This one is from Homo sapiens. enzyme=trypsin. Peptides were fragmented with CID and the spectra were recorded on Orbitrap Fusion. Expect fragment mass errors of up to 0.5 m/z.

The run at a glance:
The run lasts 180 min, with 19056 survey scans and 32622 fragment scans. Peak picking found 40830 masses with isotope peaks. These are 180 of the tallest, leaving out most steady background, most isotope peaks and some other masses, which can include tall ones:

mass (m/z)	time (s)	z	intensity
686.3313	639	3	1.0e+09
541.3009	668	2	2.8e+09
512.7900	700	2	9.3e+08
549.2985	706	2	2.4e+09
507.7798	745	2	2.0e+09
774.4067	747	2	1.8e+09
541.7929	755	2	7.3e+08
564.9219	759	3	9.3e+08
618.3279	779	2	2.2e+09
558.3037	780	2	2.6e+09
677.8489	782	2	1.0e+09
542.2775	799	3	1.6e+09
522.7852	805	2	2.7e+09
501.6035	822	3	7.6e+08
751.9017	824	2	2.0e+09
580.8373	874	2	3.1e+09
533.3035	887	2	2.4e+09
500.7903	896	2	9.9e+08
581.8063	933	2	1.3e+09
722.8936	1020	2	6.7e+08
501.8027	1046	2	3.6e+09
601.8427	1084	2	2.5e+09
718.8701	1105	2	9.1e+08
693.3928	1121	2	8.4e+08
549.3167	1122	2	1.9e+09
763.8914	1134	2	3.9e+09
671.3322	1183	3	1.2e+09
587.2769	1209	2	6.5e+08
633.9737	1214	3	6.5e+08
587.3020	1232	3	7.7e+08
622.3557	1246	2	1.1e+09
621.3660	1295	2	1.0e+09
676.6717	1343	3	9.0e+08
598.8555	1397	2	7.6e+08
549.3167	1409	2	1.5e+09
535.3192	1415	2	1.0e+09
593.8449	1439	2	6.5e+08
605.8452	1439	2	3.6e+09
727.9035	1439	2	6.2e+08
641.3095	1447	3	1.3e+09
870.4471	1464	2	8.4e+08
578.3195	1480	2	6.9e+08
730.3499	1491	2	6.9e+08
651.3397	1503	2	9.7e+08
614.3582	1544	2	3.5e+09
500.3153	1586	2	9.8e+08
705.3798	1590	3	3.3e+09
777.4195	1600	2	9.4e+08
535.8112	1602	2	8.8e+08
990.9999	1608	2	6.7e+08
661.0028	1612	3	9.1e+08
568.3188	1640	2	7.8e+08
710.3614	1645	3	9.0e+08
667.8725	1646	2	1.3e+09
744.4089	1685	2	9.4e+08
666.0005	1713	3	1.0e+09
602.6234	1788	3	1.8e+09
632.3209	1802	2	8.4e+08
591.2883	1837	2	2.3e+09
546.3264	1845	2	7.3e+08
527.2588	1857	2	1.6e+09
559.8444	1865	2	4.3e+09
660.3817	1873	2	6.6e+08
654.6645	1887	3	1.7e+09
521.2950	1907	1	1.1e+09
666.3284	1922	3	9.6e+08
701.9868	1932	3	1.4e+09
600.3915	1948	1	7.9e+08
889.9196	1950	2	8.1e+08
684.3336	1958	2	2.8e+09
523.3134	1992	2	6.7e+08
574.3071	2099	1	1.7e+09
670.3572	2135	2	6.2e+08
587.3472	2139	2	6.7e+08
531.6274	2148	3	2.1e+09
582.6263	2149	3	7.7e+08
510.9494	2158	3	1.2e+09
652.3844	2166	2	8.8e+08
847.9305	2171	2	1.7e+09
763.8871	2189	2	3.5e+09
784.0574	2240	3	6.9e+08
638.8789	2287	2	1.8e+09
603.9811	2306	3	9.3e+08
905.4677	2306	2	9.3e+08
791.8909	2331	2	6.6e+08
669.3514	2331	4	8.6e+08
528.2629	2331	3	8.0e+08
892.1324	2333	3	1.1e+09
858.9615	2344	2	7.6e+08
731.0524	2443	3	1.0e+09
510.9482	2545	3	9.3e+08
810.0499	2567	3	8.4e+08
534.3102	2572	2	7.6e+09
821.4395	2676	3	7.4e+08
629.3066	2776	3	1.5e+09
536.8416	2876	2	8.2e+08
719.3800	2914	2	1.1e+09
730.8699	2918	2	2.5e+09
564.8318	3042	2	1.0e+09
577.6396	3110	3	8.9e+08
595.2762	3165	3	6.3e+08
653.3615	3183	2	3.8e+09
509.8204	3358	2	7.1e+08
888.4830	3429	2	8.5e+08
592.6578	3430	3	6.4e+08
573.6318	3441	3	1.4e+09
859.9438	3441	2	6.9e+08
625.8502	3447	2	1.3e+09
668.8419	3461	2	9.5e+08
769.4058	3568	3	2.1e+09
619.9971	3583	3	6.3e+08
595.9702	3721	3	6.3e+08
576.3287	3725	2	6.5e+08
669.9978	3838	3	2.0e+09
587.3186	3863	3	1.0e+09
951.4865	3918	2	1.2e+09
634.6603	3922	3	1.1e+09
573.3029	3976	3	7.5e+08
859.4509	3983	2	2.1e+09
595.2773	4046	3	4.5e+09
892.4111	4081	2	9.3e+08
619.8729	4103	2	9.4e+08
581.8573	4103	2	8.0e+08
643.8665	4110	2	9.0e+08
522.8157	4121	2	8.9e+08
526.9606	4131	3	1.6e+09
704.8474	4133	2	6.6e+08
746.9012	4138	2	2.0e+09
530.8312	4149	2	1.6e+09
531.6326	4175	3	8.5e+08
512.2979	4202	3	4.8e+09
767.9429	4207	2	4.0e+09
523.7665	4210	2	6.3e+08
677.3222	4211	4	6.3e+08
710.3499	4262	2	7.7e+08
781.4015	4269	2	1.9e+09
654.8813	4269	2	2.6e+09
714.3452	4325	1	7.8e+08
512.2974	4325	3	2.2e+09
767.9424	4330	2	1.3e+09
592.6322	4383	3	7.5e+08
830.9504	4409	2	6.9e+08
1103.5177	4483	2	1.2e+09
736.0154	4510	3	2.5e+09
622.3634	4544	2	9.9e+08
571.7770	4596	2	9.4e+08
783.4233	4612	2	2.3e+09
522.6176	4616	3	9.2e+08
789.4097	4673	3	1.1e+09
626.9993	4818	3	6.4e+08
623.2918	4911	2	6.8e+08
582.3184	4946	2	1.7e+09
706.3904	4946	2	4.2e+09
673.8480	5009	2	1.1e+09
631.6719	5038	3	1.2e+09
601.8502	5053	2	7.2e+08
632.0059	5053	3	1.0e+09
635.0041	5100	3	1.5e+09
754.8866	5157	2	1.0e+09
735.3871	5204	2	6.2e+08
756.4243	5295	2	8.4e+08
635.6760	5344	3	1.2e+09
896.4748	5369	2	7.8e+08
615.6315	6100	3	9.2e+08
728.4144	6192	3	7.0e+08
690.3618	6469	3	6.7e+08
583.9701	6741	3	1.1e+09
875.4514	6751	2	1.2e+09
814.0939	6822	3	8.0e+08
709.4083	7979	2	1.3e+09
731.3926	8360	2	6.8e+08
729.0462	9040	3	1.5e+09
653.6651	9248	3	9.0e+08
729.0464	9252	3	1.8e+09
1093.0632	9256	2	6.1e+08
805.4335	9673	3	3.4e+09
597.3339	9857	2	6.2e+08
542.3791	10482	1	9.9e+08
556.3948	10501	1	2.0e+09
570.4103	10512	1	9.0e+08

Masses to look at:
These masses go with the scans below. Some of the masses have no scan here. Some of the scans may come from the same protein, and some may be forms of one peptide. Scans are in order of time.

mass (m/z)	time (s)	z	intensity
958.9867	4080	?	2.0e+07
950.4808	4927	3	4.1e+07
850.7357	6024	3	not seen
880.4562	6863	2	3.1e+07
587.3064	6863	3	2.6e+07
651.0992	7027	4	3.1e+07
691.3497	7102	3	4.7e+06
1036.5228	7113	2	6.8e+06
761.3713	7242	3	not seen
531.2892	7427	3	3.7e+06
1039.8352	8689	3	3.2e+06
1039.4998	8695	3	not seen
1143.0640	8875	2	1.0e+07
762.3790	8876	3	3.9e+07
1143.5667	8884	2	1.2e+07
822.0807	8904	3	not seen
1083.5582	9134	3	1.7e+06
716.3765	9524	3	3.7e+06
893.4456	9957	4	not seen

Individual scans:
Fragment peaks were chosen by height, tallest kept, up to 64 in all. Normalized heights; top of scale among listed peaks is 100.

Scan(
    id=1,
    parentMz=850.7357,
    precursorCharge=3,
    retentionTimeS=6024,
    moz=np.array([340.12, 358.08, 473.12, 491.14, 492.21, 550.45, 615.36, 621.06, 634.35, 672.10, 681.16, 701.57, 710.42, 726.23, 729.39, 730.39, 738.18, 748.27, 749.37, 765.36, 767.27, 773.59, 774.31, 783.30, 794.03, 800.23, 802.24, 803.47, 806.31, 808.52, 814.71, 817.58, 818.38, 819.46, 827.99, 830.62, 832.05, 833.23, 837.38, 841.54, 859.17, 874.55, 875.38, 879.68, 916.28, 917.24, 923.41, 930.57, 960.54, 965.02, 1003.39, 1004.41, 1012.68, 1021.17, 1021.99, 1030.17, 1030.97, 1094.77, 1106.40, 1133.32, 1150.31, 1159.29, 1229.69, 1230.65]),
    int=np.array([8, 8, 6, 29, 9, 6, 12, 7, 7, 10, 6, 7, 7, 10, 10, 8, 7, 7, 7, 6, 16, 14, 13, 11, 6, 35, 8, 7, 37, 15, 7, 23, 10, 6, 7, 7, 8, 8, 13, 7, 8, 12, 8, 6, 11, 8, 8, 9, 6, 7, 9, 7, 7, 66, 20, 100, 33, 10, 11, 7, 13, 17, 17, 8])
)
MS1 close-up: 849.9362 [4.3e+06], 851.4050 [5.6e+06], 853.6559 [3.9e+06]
Best hit: [TMT6plex]-LYQGGPGGGSGGGGSGASGGPTIEEVD selected as M+1 - probable
Peak labels:
473.12,y4-H2O+
491.14,y4+
492.21,y4+ isotope
634.35,b3+
729.39,b16-H2O++
748.27,b5+
774.31,b17++
802.24,y7+
808.52,b18-H2O++
817.58,b18++
859.17,y8+
874.55,b20++ or a7+
916.28,y9+
917.24,y9+ isotope
923.41,b21++
1003.39,y10+
1004.41,y10+ isotope
1021.17,b23-H2O++
1030.17,b23++
1094.77,b24++
1150.31,b25-H2O++
1159.29,b25++

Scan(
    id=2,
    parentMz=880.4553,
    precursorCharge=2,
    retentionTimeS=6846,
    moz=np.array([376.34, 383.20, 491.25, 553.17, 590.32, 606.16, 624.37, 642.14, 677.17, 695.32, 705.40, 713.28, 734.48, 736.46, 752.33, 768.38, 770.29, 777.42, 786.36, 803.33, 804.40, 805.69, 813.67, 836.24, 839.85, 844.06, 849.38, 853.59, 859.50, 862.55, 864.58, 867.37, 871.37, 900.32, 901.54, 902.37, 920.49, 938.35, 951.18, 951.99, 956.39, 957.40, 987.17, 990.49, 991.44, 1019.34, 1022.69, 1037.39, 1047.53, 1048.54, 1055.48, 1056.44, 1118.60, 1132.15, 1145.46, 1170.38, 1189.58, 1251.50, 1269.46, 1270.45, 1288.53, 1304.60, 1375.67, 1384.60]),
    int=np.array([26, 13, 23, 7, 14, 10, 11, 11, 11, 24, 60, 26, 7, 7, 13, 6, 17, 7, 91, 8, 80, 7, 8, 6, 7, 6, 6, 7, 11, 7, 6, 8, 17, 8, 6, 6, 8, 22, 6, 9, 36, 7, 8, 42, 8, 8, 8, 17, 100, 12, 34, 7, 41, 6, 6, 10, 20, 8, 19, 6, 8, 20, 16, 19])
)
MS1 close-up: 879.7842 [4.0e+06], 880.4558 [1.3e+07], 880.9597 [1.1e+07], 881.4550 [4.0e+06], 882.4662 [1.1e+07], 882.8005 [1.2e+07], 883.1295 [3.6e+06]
Best hit: TSPVADAAGWVDVDK[TMT6plex] - secure
Peak labels:
376.34,y1+
491.25,y2+
553.17,b6-H2O+
590.32,y3+
642.14,b7+
695.32,b8-H2O+
705.40,y4+
713.28,b8+
752.33,b9-H2O+
770.29,b9+
777.42,y13-H2O++
786.36,y13++ or y5-H2O+
804.40,y5+
871.37,prec-H2O++
938.35,b10-H2O+
956.39,b10+
957.40,b10+ isotope
990.49,y6+
991.44,y6+ isotope
1037.39,b11-H2O+
1047.53,y7+
1048.54,y7+ isotope
1055.48,b11+
1056.44,b11+ isotope
1118.60,y8+
1170.38,b12+
1189.58,y9+
1251.50,b13-H2O+
1269.46,b13+
1270.45,b13+ isotope
1304.60,y10+
1375.67,y11+
1384.60,b14+

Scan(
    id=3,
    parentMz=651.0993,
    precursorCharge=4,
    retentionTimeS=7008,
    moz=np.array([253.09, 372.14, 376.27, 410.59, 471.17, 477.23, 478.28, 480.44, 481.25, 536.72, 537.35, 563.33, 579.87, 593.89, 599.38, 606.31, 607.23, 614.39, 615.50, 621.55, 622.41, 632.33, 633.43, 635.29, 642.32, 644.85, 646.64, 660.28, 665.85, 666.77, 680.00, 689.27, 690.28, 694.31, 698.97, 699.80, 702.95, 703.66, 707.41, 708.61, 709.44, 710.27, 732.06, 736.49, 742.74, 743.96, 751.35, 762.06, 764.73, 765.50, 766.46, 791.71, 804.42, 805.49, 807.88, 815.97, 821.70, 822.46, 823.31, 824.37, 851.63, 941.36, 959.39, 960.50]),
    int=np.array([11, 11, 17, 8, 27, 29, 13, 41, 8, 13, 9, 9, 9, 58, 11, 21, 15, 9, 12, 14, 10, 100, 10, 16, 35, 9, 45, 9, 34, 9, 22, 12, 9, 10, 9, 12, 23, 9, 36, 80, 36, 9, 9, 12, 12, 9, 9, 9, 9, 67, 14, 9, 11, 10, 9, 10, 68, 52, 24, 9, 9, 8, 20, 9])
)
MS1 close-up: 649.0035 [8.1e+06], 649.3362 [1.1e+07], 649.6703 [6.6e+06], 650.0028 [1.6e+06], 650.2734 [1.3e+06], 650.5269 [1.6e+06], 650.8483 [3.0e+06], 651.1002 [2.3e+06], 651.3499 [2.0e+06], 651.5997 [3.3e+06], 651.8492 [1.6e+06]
Best hit: [TMT6plex]-ERVEAVNMAEGIIHDTETK[TMT6plex] selected as M+1 - probable
Peak labels:
372.14,b4++
376.27,y1+
477.23,y2+
478.28,y2+ isotope
480.44,y6++
579.87,b8++
606.31,y3+
614.39,b3+
615.50,b9++
632.33,b15+++
646.64,prec-H2O++++
665.85,b16+++
680.00,b10++
707.41,y4+
708.61,b11++
804.42,y5-H2O+
821.70,b13++
822.46,y5+
823.31,y5+ isotope
959.39,y6+
960.50,y6+ isotope

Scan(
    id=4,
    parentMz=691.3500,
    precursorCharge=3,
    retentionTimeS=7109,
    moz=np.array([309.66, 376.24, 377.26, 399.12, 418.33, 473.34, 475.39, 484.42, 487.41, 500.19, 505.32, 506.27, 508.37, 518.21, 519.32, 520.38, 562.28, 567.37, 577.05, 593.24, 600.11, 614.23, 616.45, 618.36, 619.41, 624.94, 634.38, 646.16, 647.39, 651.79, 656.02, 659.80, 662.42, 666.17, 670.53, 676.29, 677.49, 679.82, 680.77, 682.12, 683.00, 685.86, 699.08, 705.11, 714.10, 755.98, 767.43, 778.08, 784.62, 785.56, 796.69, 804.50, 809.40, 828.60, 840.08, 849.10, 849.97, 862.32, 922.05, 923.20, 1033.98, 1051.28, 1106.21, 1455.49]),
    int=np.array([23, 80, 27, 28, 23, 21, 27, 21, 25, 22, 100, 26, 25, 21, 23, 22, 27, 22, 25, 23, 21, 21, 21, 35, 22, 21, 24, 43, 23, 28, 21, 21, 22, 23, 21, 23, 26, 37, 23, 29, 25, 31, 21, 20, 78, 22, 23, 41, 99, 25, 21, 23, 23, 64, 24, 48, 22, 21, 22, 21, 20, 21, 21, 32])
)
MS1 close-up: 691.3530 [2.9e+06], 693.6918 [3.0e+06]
Best hit: DTSITQGPSFAYGELEK[TMT6plex] - secure
Peak labels:
309.66,y3++
376.24,y1+
377.26,y1+ isotope
399.12,b4-H2O+
484.42,y6++
500.19,b5-H2O+
505.32,y2+
506.27,y2+ isotope
518.21,b5+
593.24,y8++
618.36,y3+
646.16,b6+
714.10,y11++
778.08,y12++
784.62,b15++
804.50,y5+
828.60,y13++
840.08,b16-H2O++
849.10,b16++

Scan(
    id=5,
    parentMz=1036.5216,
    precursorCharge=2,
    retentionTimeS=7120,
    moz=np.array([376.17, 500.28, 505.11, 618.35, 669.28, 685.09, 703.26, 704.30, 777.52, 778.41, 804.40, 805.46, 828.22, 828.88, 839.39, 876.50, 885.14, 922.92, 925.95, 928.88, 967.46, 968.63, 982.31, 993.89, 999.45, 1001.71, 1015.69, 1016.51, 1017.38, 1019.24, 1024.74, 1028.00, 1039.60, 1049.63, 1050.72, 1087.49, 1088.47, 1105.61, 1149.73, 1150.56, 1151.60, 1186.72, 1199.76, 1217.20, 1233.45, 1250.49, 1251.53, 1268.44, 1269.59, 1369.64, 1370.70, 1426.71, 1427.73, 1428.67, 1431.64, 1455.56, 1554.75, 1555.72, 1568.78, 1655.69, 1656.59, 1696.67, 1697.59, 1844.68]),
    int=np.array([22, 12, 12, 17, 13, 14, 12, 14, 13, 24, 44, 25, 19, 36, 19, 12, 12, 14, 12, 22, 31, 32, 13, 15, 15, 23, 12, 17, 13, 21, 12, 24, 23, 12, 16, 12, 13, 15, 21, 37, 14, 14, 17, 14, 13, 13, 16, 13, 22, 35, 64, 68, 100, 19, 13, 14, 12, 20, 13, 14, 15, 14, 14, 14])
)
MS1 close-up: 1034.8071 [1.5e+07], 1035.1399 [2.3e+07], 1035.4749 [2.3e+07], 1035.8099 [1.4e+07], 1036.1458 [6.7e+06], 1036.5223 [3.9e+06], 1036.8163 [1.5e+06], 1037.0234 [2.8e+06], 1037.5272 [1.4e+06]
Same neutral mass as scan 4, in a different charge state and at about the same time. Recurring here: that scan's y1+, y3+, y5+ and y13++.
Best hit: DTSITQGPSFAYGELEK[TMT6plex] - secure
Peak labels:
376.17,y1+
500.28,b5-H2O+
618.35,y3+
703.26,b7+
804.40,y5+
805.46,y5+ isotope
828.88,y13++
885.14,y14++
928.88,y15++
967.46,y6+
1087.49,b11-H2O+
1088.47,b11-NH3+
1105.61,b11+
1250.49,b12-H2O+
1251.53,b12-NH3+
1268.44,b12+
1369.64,y10+
1426.71,y11+
1554.75,y12+
1655.69,y13+
1656.59,y13+ isotope
1696.67,b16+
1697.59,b16+ isotope

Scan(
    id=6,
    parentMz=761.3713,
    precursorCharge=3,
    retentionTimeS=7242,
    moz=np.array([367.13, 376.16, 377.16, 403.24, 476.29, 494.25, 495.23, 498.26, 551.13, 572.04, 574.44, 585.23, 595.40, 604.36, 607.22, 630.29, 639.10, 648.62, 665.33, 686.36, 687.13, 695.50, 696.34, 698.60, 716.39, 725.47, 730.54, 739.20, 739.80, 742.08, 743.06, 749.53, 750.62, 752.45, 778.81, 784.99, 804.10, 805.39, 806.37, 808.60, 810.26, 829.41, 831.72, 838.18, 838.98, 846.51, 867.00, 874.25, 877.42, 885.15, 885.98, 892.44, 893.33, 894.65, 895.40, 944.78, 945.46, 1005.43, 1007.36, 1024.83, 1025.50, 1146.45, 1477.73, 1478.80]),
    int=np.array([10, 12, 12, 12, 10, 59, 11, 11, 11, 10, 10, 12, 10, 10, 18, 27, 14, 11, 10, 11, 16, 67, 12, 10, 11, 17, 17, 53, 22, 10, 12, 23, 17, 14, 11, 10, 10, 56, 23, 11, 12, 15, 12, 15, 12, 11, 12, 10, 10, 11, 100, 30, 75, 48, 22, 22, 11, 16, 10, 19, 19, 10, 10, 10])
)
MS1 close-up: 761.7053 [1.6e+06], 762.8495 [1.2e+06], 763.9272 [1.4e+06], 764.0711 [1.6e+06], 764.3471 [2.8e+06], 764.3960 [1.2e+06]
Best hit: [TMT6plex]-DC[Carbamidomethyl]C[Carbamidomethyl]VEPGTELSPTLPHQL - probable
Peak labels:
403.24,y7++
494.25,y4+
495.23,y4+ isotope
607.22,y5+
630.29,b9-H2O++
665.33,b3+
695.50,y13++
739.20,b11++
778.81,b12-H2O++
805.39,y7+
806.37,y7+ isotope
829.41,b13-H2O++
885.98,b14-H2O++
892.44,y8+
893.33,b5+
894.65,b14++
1005.43,y9+
1477.73,b11+
1478.80,b11+ isotope

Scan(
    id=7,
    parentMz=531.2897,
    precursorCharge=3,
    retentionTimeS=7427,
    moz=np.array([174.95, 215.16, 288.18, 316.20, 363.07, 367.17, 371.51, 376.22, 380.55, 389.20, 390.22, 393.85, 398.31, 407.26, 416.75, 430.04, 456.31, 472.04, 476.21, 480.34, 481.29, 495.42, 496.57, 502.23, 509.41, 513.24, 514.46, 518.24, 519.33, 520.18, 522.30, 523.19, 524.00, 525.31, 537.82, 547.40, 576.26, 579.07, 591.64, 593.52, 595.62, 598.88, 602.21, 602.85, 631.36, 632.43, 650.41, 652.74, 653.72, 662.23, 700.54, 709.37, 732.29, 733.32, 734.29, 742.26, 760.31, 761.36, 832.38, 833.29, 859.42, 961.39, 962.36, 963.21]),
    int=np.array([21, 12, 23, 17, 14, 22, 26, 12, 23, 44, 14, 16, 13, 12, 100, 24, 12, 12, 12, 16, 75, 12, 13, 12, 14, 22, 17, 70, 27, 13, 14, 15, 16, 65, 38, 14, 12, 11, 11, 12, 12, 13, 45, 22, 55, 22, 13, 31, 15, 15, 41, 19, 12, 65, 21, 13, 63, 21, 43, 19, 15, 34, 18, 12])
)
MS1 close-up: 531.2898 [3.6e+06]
Best hit: [TMT6plex]-MSVDAVEIETLR - secure
Peak labels:
174.95,y1+
288.18,y2+
316.20,y5++
389.20,y3+
390.22,y3+ isotope
416.75,b6++
481.29,b7++
518.24,y4+
519.33,y4+ isotope
523.19,y9++
525.31,prec-H2O+++
537.82,b8++
547.40,b3+
602.21,b9++
631.36,y5+
632.43,y5+ isotope
652.74,b10++
662.23,b4+
700.54,b11-H2O++
709.37,b11++
733.32,b5+
734.29,b5+ isotope
760.31,y6+
761.36,y6+ isotope
832.38,b6+
833.29,b6+ isotope
859.42,y7+
961.39,b7+
962.36,b7+ isotope

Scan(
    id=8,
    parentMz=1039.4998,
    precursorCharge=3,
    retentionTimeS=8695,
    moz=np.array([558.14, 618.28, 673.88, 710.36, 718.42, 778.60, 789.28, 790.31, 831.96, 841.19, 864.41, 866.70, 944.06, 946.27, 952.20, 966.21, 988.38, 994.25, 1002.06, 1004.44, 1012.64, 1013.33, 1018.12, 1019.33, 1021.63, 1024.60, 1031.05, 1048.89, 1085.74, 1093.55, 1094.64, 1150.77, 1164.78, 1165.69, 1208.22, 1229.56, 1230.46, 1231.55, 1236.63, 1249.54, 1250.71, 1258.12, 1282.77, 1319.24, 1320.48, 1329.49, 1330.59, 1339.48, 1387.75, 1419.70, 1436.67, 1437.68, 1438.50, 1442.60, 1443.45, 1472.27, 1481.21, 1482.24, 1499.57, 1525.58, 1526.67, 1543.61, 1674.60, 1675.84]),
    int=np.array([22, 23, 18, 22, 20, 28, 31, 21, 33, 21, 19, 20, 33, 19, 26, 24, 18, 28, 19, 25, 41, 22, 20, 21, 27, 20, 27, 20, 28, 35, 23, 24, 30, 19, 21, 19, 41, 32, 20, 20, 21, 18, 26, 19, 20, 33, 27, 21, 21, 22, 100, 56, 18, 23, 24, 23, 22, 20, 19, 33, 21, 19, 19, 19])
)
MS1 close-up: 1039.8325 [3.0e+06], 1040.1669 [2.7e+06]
Best hit: [TMT6plex]-DEAEDYYDVITHPMDFQTVQNK[TMT6plex] - secure
Peak labels:
618.28,y3+
789.28,b5+
831.96,b12-H2O++
944.06,y14++
1012.64,b15++
1093.55,y7+
1094.64,y7+ isotope
1164.78,y17++
1230.46,b8+
1231.55,b8+ isotope
1329.49,b9+
1330.59,b9+ isotope
1339.48,y9+
1436.67,y10+
1437.68,y10+ isotope
1442.60,b10+
1443.45,b10+ isotope
1525.58,b11-H2O+
1526.67,b11-H2O+ isotope
1543.61,b11+

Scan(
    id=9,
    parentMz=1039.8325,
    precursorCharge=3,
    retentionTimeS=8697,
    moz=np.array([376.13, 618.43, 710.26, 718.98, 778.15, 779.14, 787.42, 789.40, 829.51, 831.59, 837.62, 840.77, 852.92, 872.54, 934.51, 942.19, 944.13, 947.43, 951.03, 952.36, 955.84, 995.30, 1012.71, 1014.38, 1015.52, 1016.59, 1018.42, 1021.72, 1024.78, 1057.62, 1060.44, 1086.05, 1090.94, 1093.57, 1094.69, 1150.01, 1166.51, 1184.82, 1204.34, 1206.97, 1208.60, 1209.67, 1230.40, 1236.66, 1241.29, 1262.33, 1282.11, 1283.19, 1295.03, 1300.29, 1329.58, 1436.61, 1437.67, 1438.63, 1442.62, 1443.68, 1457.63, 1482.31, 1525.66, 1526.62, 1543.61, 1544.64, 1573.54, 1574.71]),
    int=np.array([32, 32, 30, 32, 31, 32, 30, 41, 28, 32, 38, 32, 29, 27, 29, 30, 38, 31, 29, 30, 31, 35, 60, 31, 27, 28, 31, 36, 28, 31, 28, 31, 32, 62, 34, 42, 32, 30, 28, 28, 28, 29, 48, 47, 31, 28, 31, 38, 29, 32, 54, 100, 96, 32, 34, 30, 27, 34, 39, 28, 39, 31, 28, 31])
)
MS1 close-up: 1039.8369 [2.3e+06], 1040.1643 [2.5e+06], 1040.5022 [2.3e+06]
Best hit: [TMT6plex]-DEAEDYYDVITHPMDFQTVQNK[TMT6plex] selected as M+1 - probable
Peak labels:
376.13,y1+
618.43,y3+
718.98,y10++
787.42,y11++
789.40,b5+
840.77,b12++
944.13,y14++
952.36,b6+
1012.71,b15++
1086.05,b16++
1093.57,y7+
1094.69,y7+ isotope
1150.01,b17++
1208.60,y8+
1230.40,b8+
1329.58,b9+
1436.61,y10+
1437.67,y10+ isotope
1442.62,b10+
1443.68,b10+ isotope
1543.61,b11+
1544.64,b11+ isotope
1573.54,y11+
1574.71,y11+ isotope

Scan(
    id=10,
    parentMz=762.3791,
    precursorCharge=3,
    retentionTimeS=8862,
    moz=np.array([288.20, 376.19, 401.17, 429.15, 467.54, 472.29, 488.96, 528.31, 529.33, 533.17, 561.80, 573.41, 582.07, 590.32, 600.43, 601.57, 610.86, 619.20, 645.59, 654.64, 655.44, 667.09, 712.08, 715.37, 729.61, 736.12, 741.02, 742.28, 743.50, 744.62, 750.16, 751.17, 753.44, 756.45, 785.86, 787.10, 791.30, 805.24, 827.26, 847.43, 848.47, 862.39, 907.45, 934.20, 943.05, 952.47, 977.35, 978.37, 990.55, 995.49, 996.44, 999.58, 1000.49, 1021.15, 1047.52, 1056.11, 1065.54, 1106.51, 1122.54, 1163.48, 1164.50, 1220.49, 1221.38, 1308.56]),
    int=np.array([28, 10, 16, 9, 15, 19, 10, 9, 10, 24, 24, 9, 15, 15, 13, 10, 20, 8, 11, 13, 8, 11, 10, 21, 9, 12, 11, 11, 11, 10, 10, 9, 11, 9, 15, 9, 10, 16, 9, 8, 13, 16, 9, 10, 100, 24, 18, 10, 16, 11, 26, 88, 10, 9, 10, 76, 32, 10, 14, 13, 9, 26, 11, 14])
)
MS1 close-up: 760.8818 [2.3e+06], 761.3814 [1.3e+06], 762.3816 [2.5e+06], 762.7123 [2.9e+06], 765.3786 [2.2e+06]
Best hit: [TMT6plex]-STNGDTFLGGEDFDQALLR - secure
Peak labels:
288.20,y2+
401.17,y3+
472.29,y4+
561.80,b9++
590.32,b10++
600.43,y5+
610.86,y11++
715.37,y6+
741.02,y13++
756.45,prec-H2O+++
785.86,b13++
791.30,y14++
862.39,y7+
907.45,b15++
943.05,b16++
952.47,b7+
977.35,y8+
978.37,y8+ isotope
990.55,b17-H2O++
999.58,b17++
1056.11,b18++
1065.54,b8+
1106.51,y9+
1122.54,b9+
1163.48,y10+
1164.50,y10+ isotope
1220.49,y11+
1221.38,y11+ isotope
1308.56,b11+

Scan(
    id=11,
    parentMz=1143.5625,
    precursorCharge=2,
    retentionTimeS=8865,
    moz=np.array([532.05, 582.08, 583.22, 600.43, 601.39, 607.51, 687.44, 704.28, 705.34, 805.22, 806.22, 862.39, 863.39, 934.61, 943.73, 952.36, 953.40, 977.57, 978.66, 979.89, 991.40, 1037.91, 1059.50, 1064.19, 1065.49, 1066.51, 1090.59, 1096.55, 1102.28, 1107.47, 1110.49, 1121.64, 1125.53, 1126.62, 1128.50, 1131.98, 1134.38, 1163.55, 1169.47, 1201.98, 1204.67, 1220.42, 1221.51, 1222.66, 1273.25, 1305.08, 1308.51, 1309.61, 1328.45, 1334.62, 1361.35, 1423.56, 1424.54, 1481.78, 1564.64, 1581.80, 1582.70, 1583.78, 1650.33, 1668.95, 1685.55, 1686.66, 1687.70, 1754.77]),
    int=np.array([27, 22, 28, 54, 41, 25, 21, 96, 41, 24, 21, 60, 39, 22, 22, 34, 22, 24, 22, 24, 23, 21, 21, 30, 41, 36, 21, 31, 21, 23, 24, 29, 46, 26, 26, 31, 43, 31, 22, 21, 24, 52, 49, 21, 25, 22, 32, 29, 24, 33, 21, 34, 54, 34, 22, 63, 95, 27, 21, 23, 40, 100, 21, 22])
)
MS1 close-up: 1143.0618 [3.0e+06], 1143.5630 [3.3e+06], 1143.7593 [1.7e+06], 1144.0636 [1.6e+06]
Best hit: [TMT6plex]-STNGDTFLGGEDFDQ[Deamidated]ALLR - uncertain; alternatively [TMT6plex]-STN[Deamidated]GDTFLGGEDFDQALLR - outside chance; alternatively [TMT6plex]-STNGDTFLGGEDFDQALLR selected as M+1 - outside chance
Peak labels under the best match:
583.22,y5-H2O+ or y10++
704.28,b5+
705.34,b5+ isotope
805.22,b6+
952.36,b7+
953.40,b7+ isotope
1065.49,b8+
1107.47,y9+
1134.38,prec-H2O++
1221.51,y11+
1222.66,y11+ isotope
1308.51,b11+
1309.61,b11+ isotope
1334.62,y12+
1423.56,b12+
1481.78,y13+
1564.64,y14-H2O+
1582.70,y14+
1583.78,y14+ isotope
1685.55,b14+
1754.77,y16+

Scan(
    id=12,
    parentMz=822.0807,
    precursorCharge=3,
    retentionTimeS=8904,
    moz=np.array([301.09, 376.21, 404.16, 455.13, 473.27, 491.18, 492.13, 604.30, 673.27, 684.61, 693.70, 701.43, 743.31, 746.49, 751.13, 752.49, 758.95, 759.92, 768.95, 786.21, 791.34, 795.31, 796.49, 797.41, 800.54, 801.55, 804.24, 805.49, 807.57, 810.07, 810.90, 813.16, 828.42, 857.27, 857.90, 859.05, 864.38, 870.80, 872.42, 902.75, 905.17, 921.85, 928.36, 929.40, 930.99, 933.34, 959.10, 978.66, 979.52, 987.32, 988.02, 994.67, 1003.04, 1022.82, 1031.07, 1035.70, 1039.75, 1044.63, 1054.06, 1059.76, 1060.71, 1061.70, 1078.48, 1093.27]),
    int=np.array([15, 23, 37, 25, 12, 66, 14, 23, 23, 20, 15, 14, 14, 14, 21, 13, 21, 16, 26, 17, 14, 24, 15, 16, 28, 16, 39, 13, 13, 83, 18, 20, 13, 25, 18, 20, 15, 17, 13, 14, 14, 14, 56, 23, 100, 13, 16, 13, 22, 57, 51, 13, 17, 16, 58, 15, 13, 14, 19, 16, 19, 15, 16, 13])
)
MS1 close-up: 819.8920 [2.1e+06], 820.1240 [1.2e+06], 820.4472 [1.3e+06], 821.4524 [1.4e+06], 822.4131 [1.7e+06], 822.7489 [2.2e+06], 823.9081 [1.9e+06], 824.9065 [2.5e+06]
Best hit: [TMT6plex]-APEGESQPMTEVDLFISTQR - secure
Peak labels:
301.09,b1+
404.16,y3+
491.18,y4+
492.13,y4+ isotope
604.30,y5+
693.70,b11++
743.31,b12++
768.95,y13++
857.27,b14++
864.38,y7+
928.36,b7+
929.40,b7+ isotope
930.99,b15++
979.52,y8+
987.32,b16++
1031.07,b17++
1078.48,y9+

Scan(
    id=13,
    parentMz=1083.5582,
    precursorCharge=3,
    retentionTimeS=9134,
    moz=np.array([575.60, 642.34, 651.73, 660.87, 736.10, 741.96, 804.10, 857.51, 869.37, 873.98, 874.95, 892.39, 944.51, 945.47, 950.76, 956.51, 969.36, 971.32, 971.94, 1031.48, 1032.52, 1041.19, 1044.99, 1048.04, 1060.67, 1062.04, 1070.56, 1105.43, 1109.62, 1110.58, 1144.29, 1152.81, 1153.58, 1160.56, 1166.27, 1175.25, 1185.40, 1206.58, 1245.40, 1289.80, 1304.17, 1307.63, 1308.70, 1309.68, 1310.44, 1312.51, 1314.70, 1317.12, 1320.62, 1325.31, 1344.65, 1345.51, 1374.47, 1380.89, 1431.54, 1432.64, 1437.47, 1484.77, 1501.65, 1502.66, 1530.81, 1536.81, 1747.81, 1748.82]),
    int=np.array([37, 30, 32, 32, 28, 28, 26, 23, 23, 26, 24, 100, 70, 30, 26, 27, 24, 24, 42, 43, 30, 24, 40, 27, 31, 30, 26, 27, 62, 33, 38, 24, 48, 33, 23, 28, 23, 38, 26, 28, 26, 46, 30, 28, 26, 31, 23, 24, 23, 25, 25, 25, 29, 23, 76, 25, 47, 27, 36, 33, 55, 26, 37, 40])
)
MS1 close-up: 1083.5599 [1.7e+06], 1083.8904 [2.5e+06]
Best hit: [TMT6plex]-EGILHEELSTYPDEVFESPSEAALK[TMT6plex] - secure
Peak labels:
642.34,b4+
857.51,b13++
944.51,y7+
945.47,y7+ isotope
971.94,b15++
1031.48,y8+
1032.52,y8+ isotope
1041.19,y17-H2O++
1044.99,b16++
1109.62,b17++
1152.81,b18++
1160.56,y9+
1245.40,b20++
1304.17,y21++
1307.63,y10+
1308.70,y10+ isotope
1320.62,b10-H2O+
1345.51,b22++
1380.89,b23++
1437.47,b24++
1501.65,b11+
1502.66,b11+ isotope
1747.81,y14+
1748.82,y14+ isotope

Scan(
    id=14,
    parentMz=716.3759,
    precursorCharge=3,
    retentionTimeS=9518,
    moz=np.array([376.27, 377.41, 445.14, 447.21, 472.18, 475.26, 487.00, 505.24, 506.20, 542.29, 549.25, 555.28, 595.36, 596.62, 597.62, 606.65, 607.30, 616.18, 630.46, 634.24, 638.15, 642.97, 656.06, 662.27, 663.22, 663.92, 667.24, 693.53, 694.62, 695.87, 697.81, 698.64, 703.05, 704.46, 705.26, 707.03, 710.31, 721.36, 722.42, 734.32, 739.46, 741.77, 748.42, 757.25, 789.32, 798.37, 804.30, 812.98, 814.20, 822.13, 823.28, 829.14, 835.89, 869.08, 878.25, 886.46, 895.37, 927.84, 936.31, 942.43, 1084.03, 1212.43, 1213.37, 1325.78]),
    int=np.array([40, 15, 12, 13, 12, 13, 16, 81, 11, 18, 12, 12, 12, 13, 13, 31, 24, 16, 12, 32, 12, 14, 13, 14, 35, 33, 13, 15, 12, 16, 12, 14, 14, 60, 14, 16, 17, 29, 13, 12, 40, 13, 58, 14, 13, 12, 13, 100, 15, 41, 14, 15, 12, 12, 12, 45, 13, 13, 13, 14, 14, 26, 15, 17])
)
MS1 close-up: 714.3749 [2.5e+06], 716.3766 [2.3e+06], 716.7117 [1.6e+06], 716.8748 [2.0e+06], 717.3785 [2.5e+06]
Best hit: [TMT6plex]-LETSEFFELTSEEK[TMT6plex] - secure
Peak labels:
376.27,y1+
472.18,b2+
505.24,y2+
506.20,y2+ isotope
542.29,b7++
555.28,b3-H2O+
606.65,b8++ or y8++
634.24,y3+
663.22,b9++
710.31,prec-H2O+++
721.36,y4+
722.42,y4+ isotope
748.42,b11-H2O++
757.25,b11++
789.32,b5+
804.30,y5-H2O+
812.98,b12-H2O++
822.13,b12++ or y5+
886.46,b13++
936.31,b6+
1212.43,b8+
1213.37,b8+ isotope
1325.78,b9+

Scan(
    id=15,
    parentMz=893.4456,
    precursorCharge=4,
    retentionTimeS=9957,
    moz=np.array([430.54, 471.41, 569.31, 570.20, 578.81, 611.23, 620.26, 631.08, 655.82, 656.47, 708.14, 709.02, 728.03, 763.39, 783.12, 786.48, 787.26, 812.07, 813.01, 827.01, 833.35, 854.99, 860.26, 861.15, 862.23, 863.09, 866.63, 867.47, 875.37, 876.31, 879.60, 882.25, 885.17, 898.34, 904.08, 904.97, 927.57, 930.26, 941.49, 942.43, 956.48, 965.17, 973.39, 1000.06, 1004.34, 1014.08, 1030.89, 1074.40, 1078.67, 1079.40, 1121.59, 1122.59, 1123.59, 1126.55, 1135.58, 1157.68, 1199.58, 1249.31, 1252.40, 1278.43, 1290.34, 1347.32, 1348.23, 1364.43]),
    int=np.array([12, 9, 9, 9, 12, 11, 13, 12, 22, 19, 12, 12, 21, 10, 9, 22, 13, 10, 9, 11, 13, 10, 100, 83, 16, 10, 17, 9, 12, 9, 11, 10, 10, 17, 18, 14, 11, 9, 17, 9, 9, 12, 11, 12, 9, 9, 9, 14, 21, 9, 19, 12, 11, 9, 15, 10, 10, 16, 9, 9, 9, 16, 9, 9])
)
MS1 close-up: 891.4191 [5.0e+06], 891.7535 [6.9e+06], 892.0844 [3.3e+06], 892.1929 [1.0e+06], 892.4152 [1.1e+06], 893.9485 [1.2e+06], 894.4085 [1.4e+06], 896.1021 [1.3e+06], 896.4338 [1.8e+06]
Best hit: [TMT6plex]-INSSPNVN[Deamidated]TTASGVEDLNIIQVTIPDDDNER - outside chance; alternatively [TMT6plex]-INSSPNVNTTASGVEDLN[Deamidated]IIQVTIPDDDNER - outside chance; alternatively [TMT6plex]-INSSPN[Deamidated]VNTTASGVEDLNIIQVTIPDDDNER - outside chance; alternatively [TMT6plex]-IN[Deamidated]SSPNVNTTASGVEDLNIIQVTIPDDDNER - outside chance
Same sequence; the site is what is uncertain.
Peak labels under the best match:
860.26,y7+
941.49,b7+
942.43,b7+ isotope
973.39,y8+
1000.06,y17++
1074.40,y9+
1121.59,y20++
1126.55,b20-H2O++
1135.58,b20++
1199.58,b21++
1347.32,b24-H2O++

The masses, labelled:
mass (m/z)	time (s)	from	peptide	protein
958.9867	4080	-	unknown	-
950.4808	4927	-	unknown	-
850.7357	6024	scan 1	[TMT6plex]-LYQGGPGGGSGGGGSGASGGPTIEEVD selected as M+1	HSPA2
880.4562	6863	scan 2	TSPVADAAGWVDVDK[TMT6plex]	SQOR
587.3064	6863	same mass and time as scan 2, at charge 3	TSPVADAAGWVDVDK[TMT6plex]	SQOR
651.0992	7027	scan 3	[TMT6plex]-ERVEAVNMAEGIIHDTETK[TMT6plex] selected as M+1	HSPA9
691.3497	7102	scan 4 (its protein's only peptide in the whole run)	DTSITQGPSFAYGELEK[TMT6plex]	MYH11 (or a close relative) (rests on one peptide)
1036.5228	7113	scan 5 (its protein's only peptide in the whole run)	DTSITQGPSFAYGELEK[TMT6plex]	MYH11 (or a close relative) (rests on one peptide)
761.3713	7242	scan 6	[TMT6plex]-DC[Carbamidomethyl]C[Carbamidomethyl]VEPGTELSPTLPHQL	CAMK1
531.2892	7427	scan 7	[TMT6plex]-MSVDAVEIETLR	GTF2I
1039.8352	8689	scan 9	[TMT6plex]-DEAEDYYDVITHPMDFQTVQNK[TMT6plex] selected as M+1	BAZ1B
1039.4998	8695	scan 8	[TMT6plex]-DEAEDYYDVITHPMDFQTVQNK[TMT6plex]	BAZ1B
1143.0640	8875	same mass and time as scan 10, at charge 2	[TMT6plex]-STNGDTFLGGEDFDQALLR	HSPA9
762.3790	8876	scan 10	[TMT6plex]-STNGDTFLGGEDFDQALLR	HSPA9
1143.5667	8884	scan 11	[TMT6plex]-STNGDTFLGGEDFDQ[Deamidated]ALLR (only a guess)	HSPA9, if the peptide is right
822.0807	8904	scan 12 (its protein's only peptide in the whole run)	[TMT6plex]-APEGESQPMTEVDLFISTQR	APBA1 (rests on one peptide)
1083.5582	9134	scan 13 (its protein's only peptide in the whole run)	[TMT6plex]-EGILHEELSTYPDEVFESPSEAALK[TMT6plex]	RHBDF1 (rests on one peptide)
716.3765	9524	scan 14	[TMT6plex]-LETSEFFELTSEEK[TMT6plex]	BAZ1B
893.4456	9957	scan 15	[TMT6plex]-INSSPNVN[Deamidated]TTASGVEDLNIIQVTIPDDDNER (only a guess)	GTF2I, if the peptide is right

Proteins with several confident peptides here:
- Scans 3 and 10: 2 peptides of Stress-70 protein, mitochondrial (HSPA9, P38646). These scans cover residues 266-284 and 577-595 of its 679 residues. Scan 11 may belong here too.
- Scans 8, 9 and 14: 2 peptides of Tyrosine-protein kinase BAZ1B (BAZ1B, Q9UIG0). These scans cover residues 732-745 and 1371-1392 of its 1483 residues.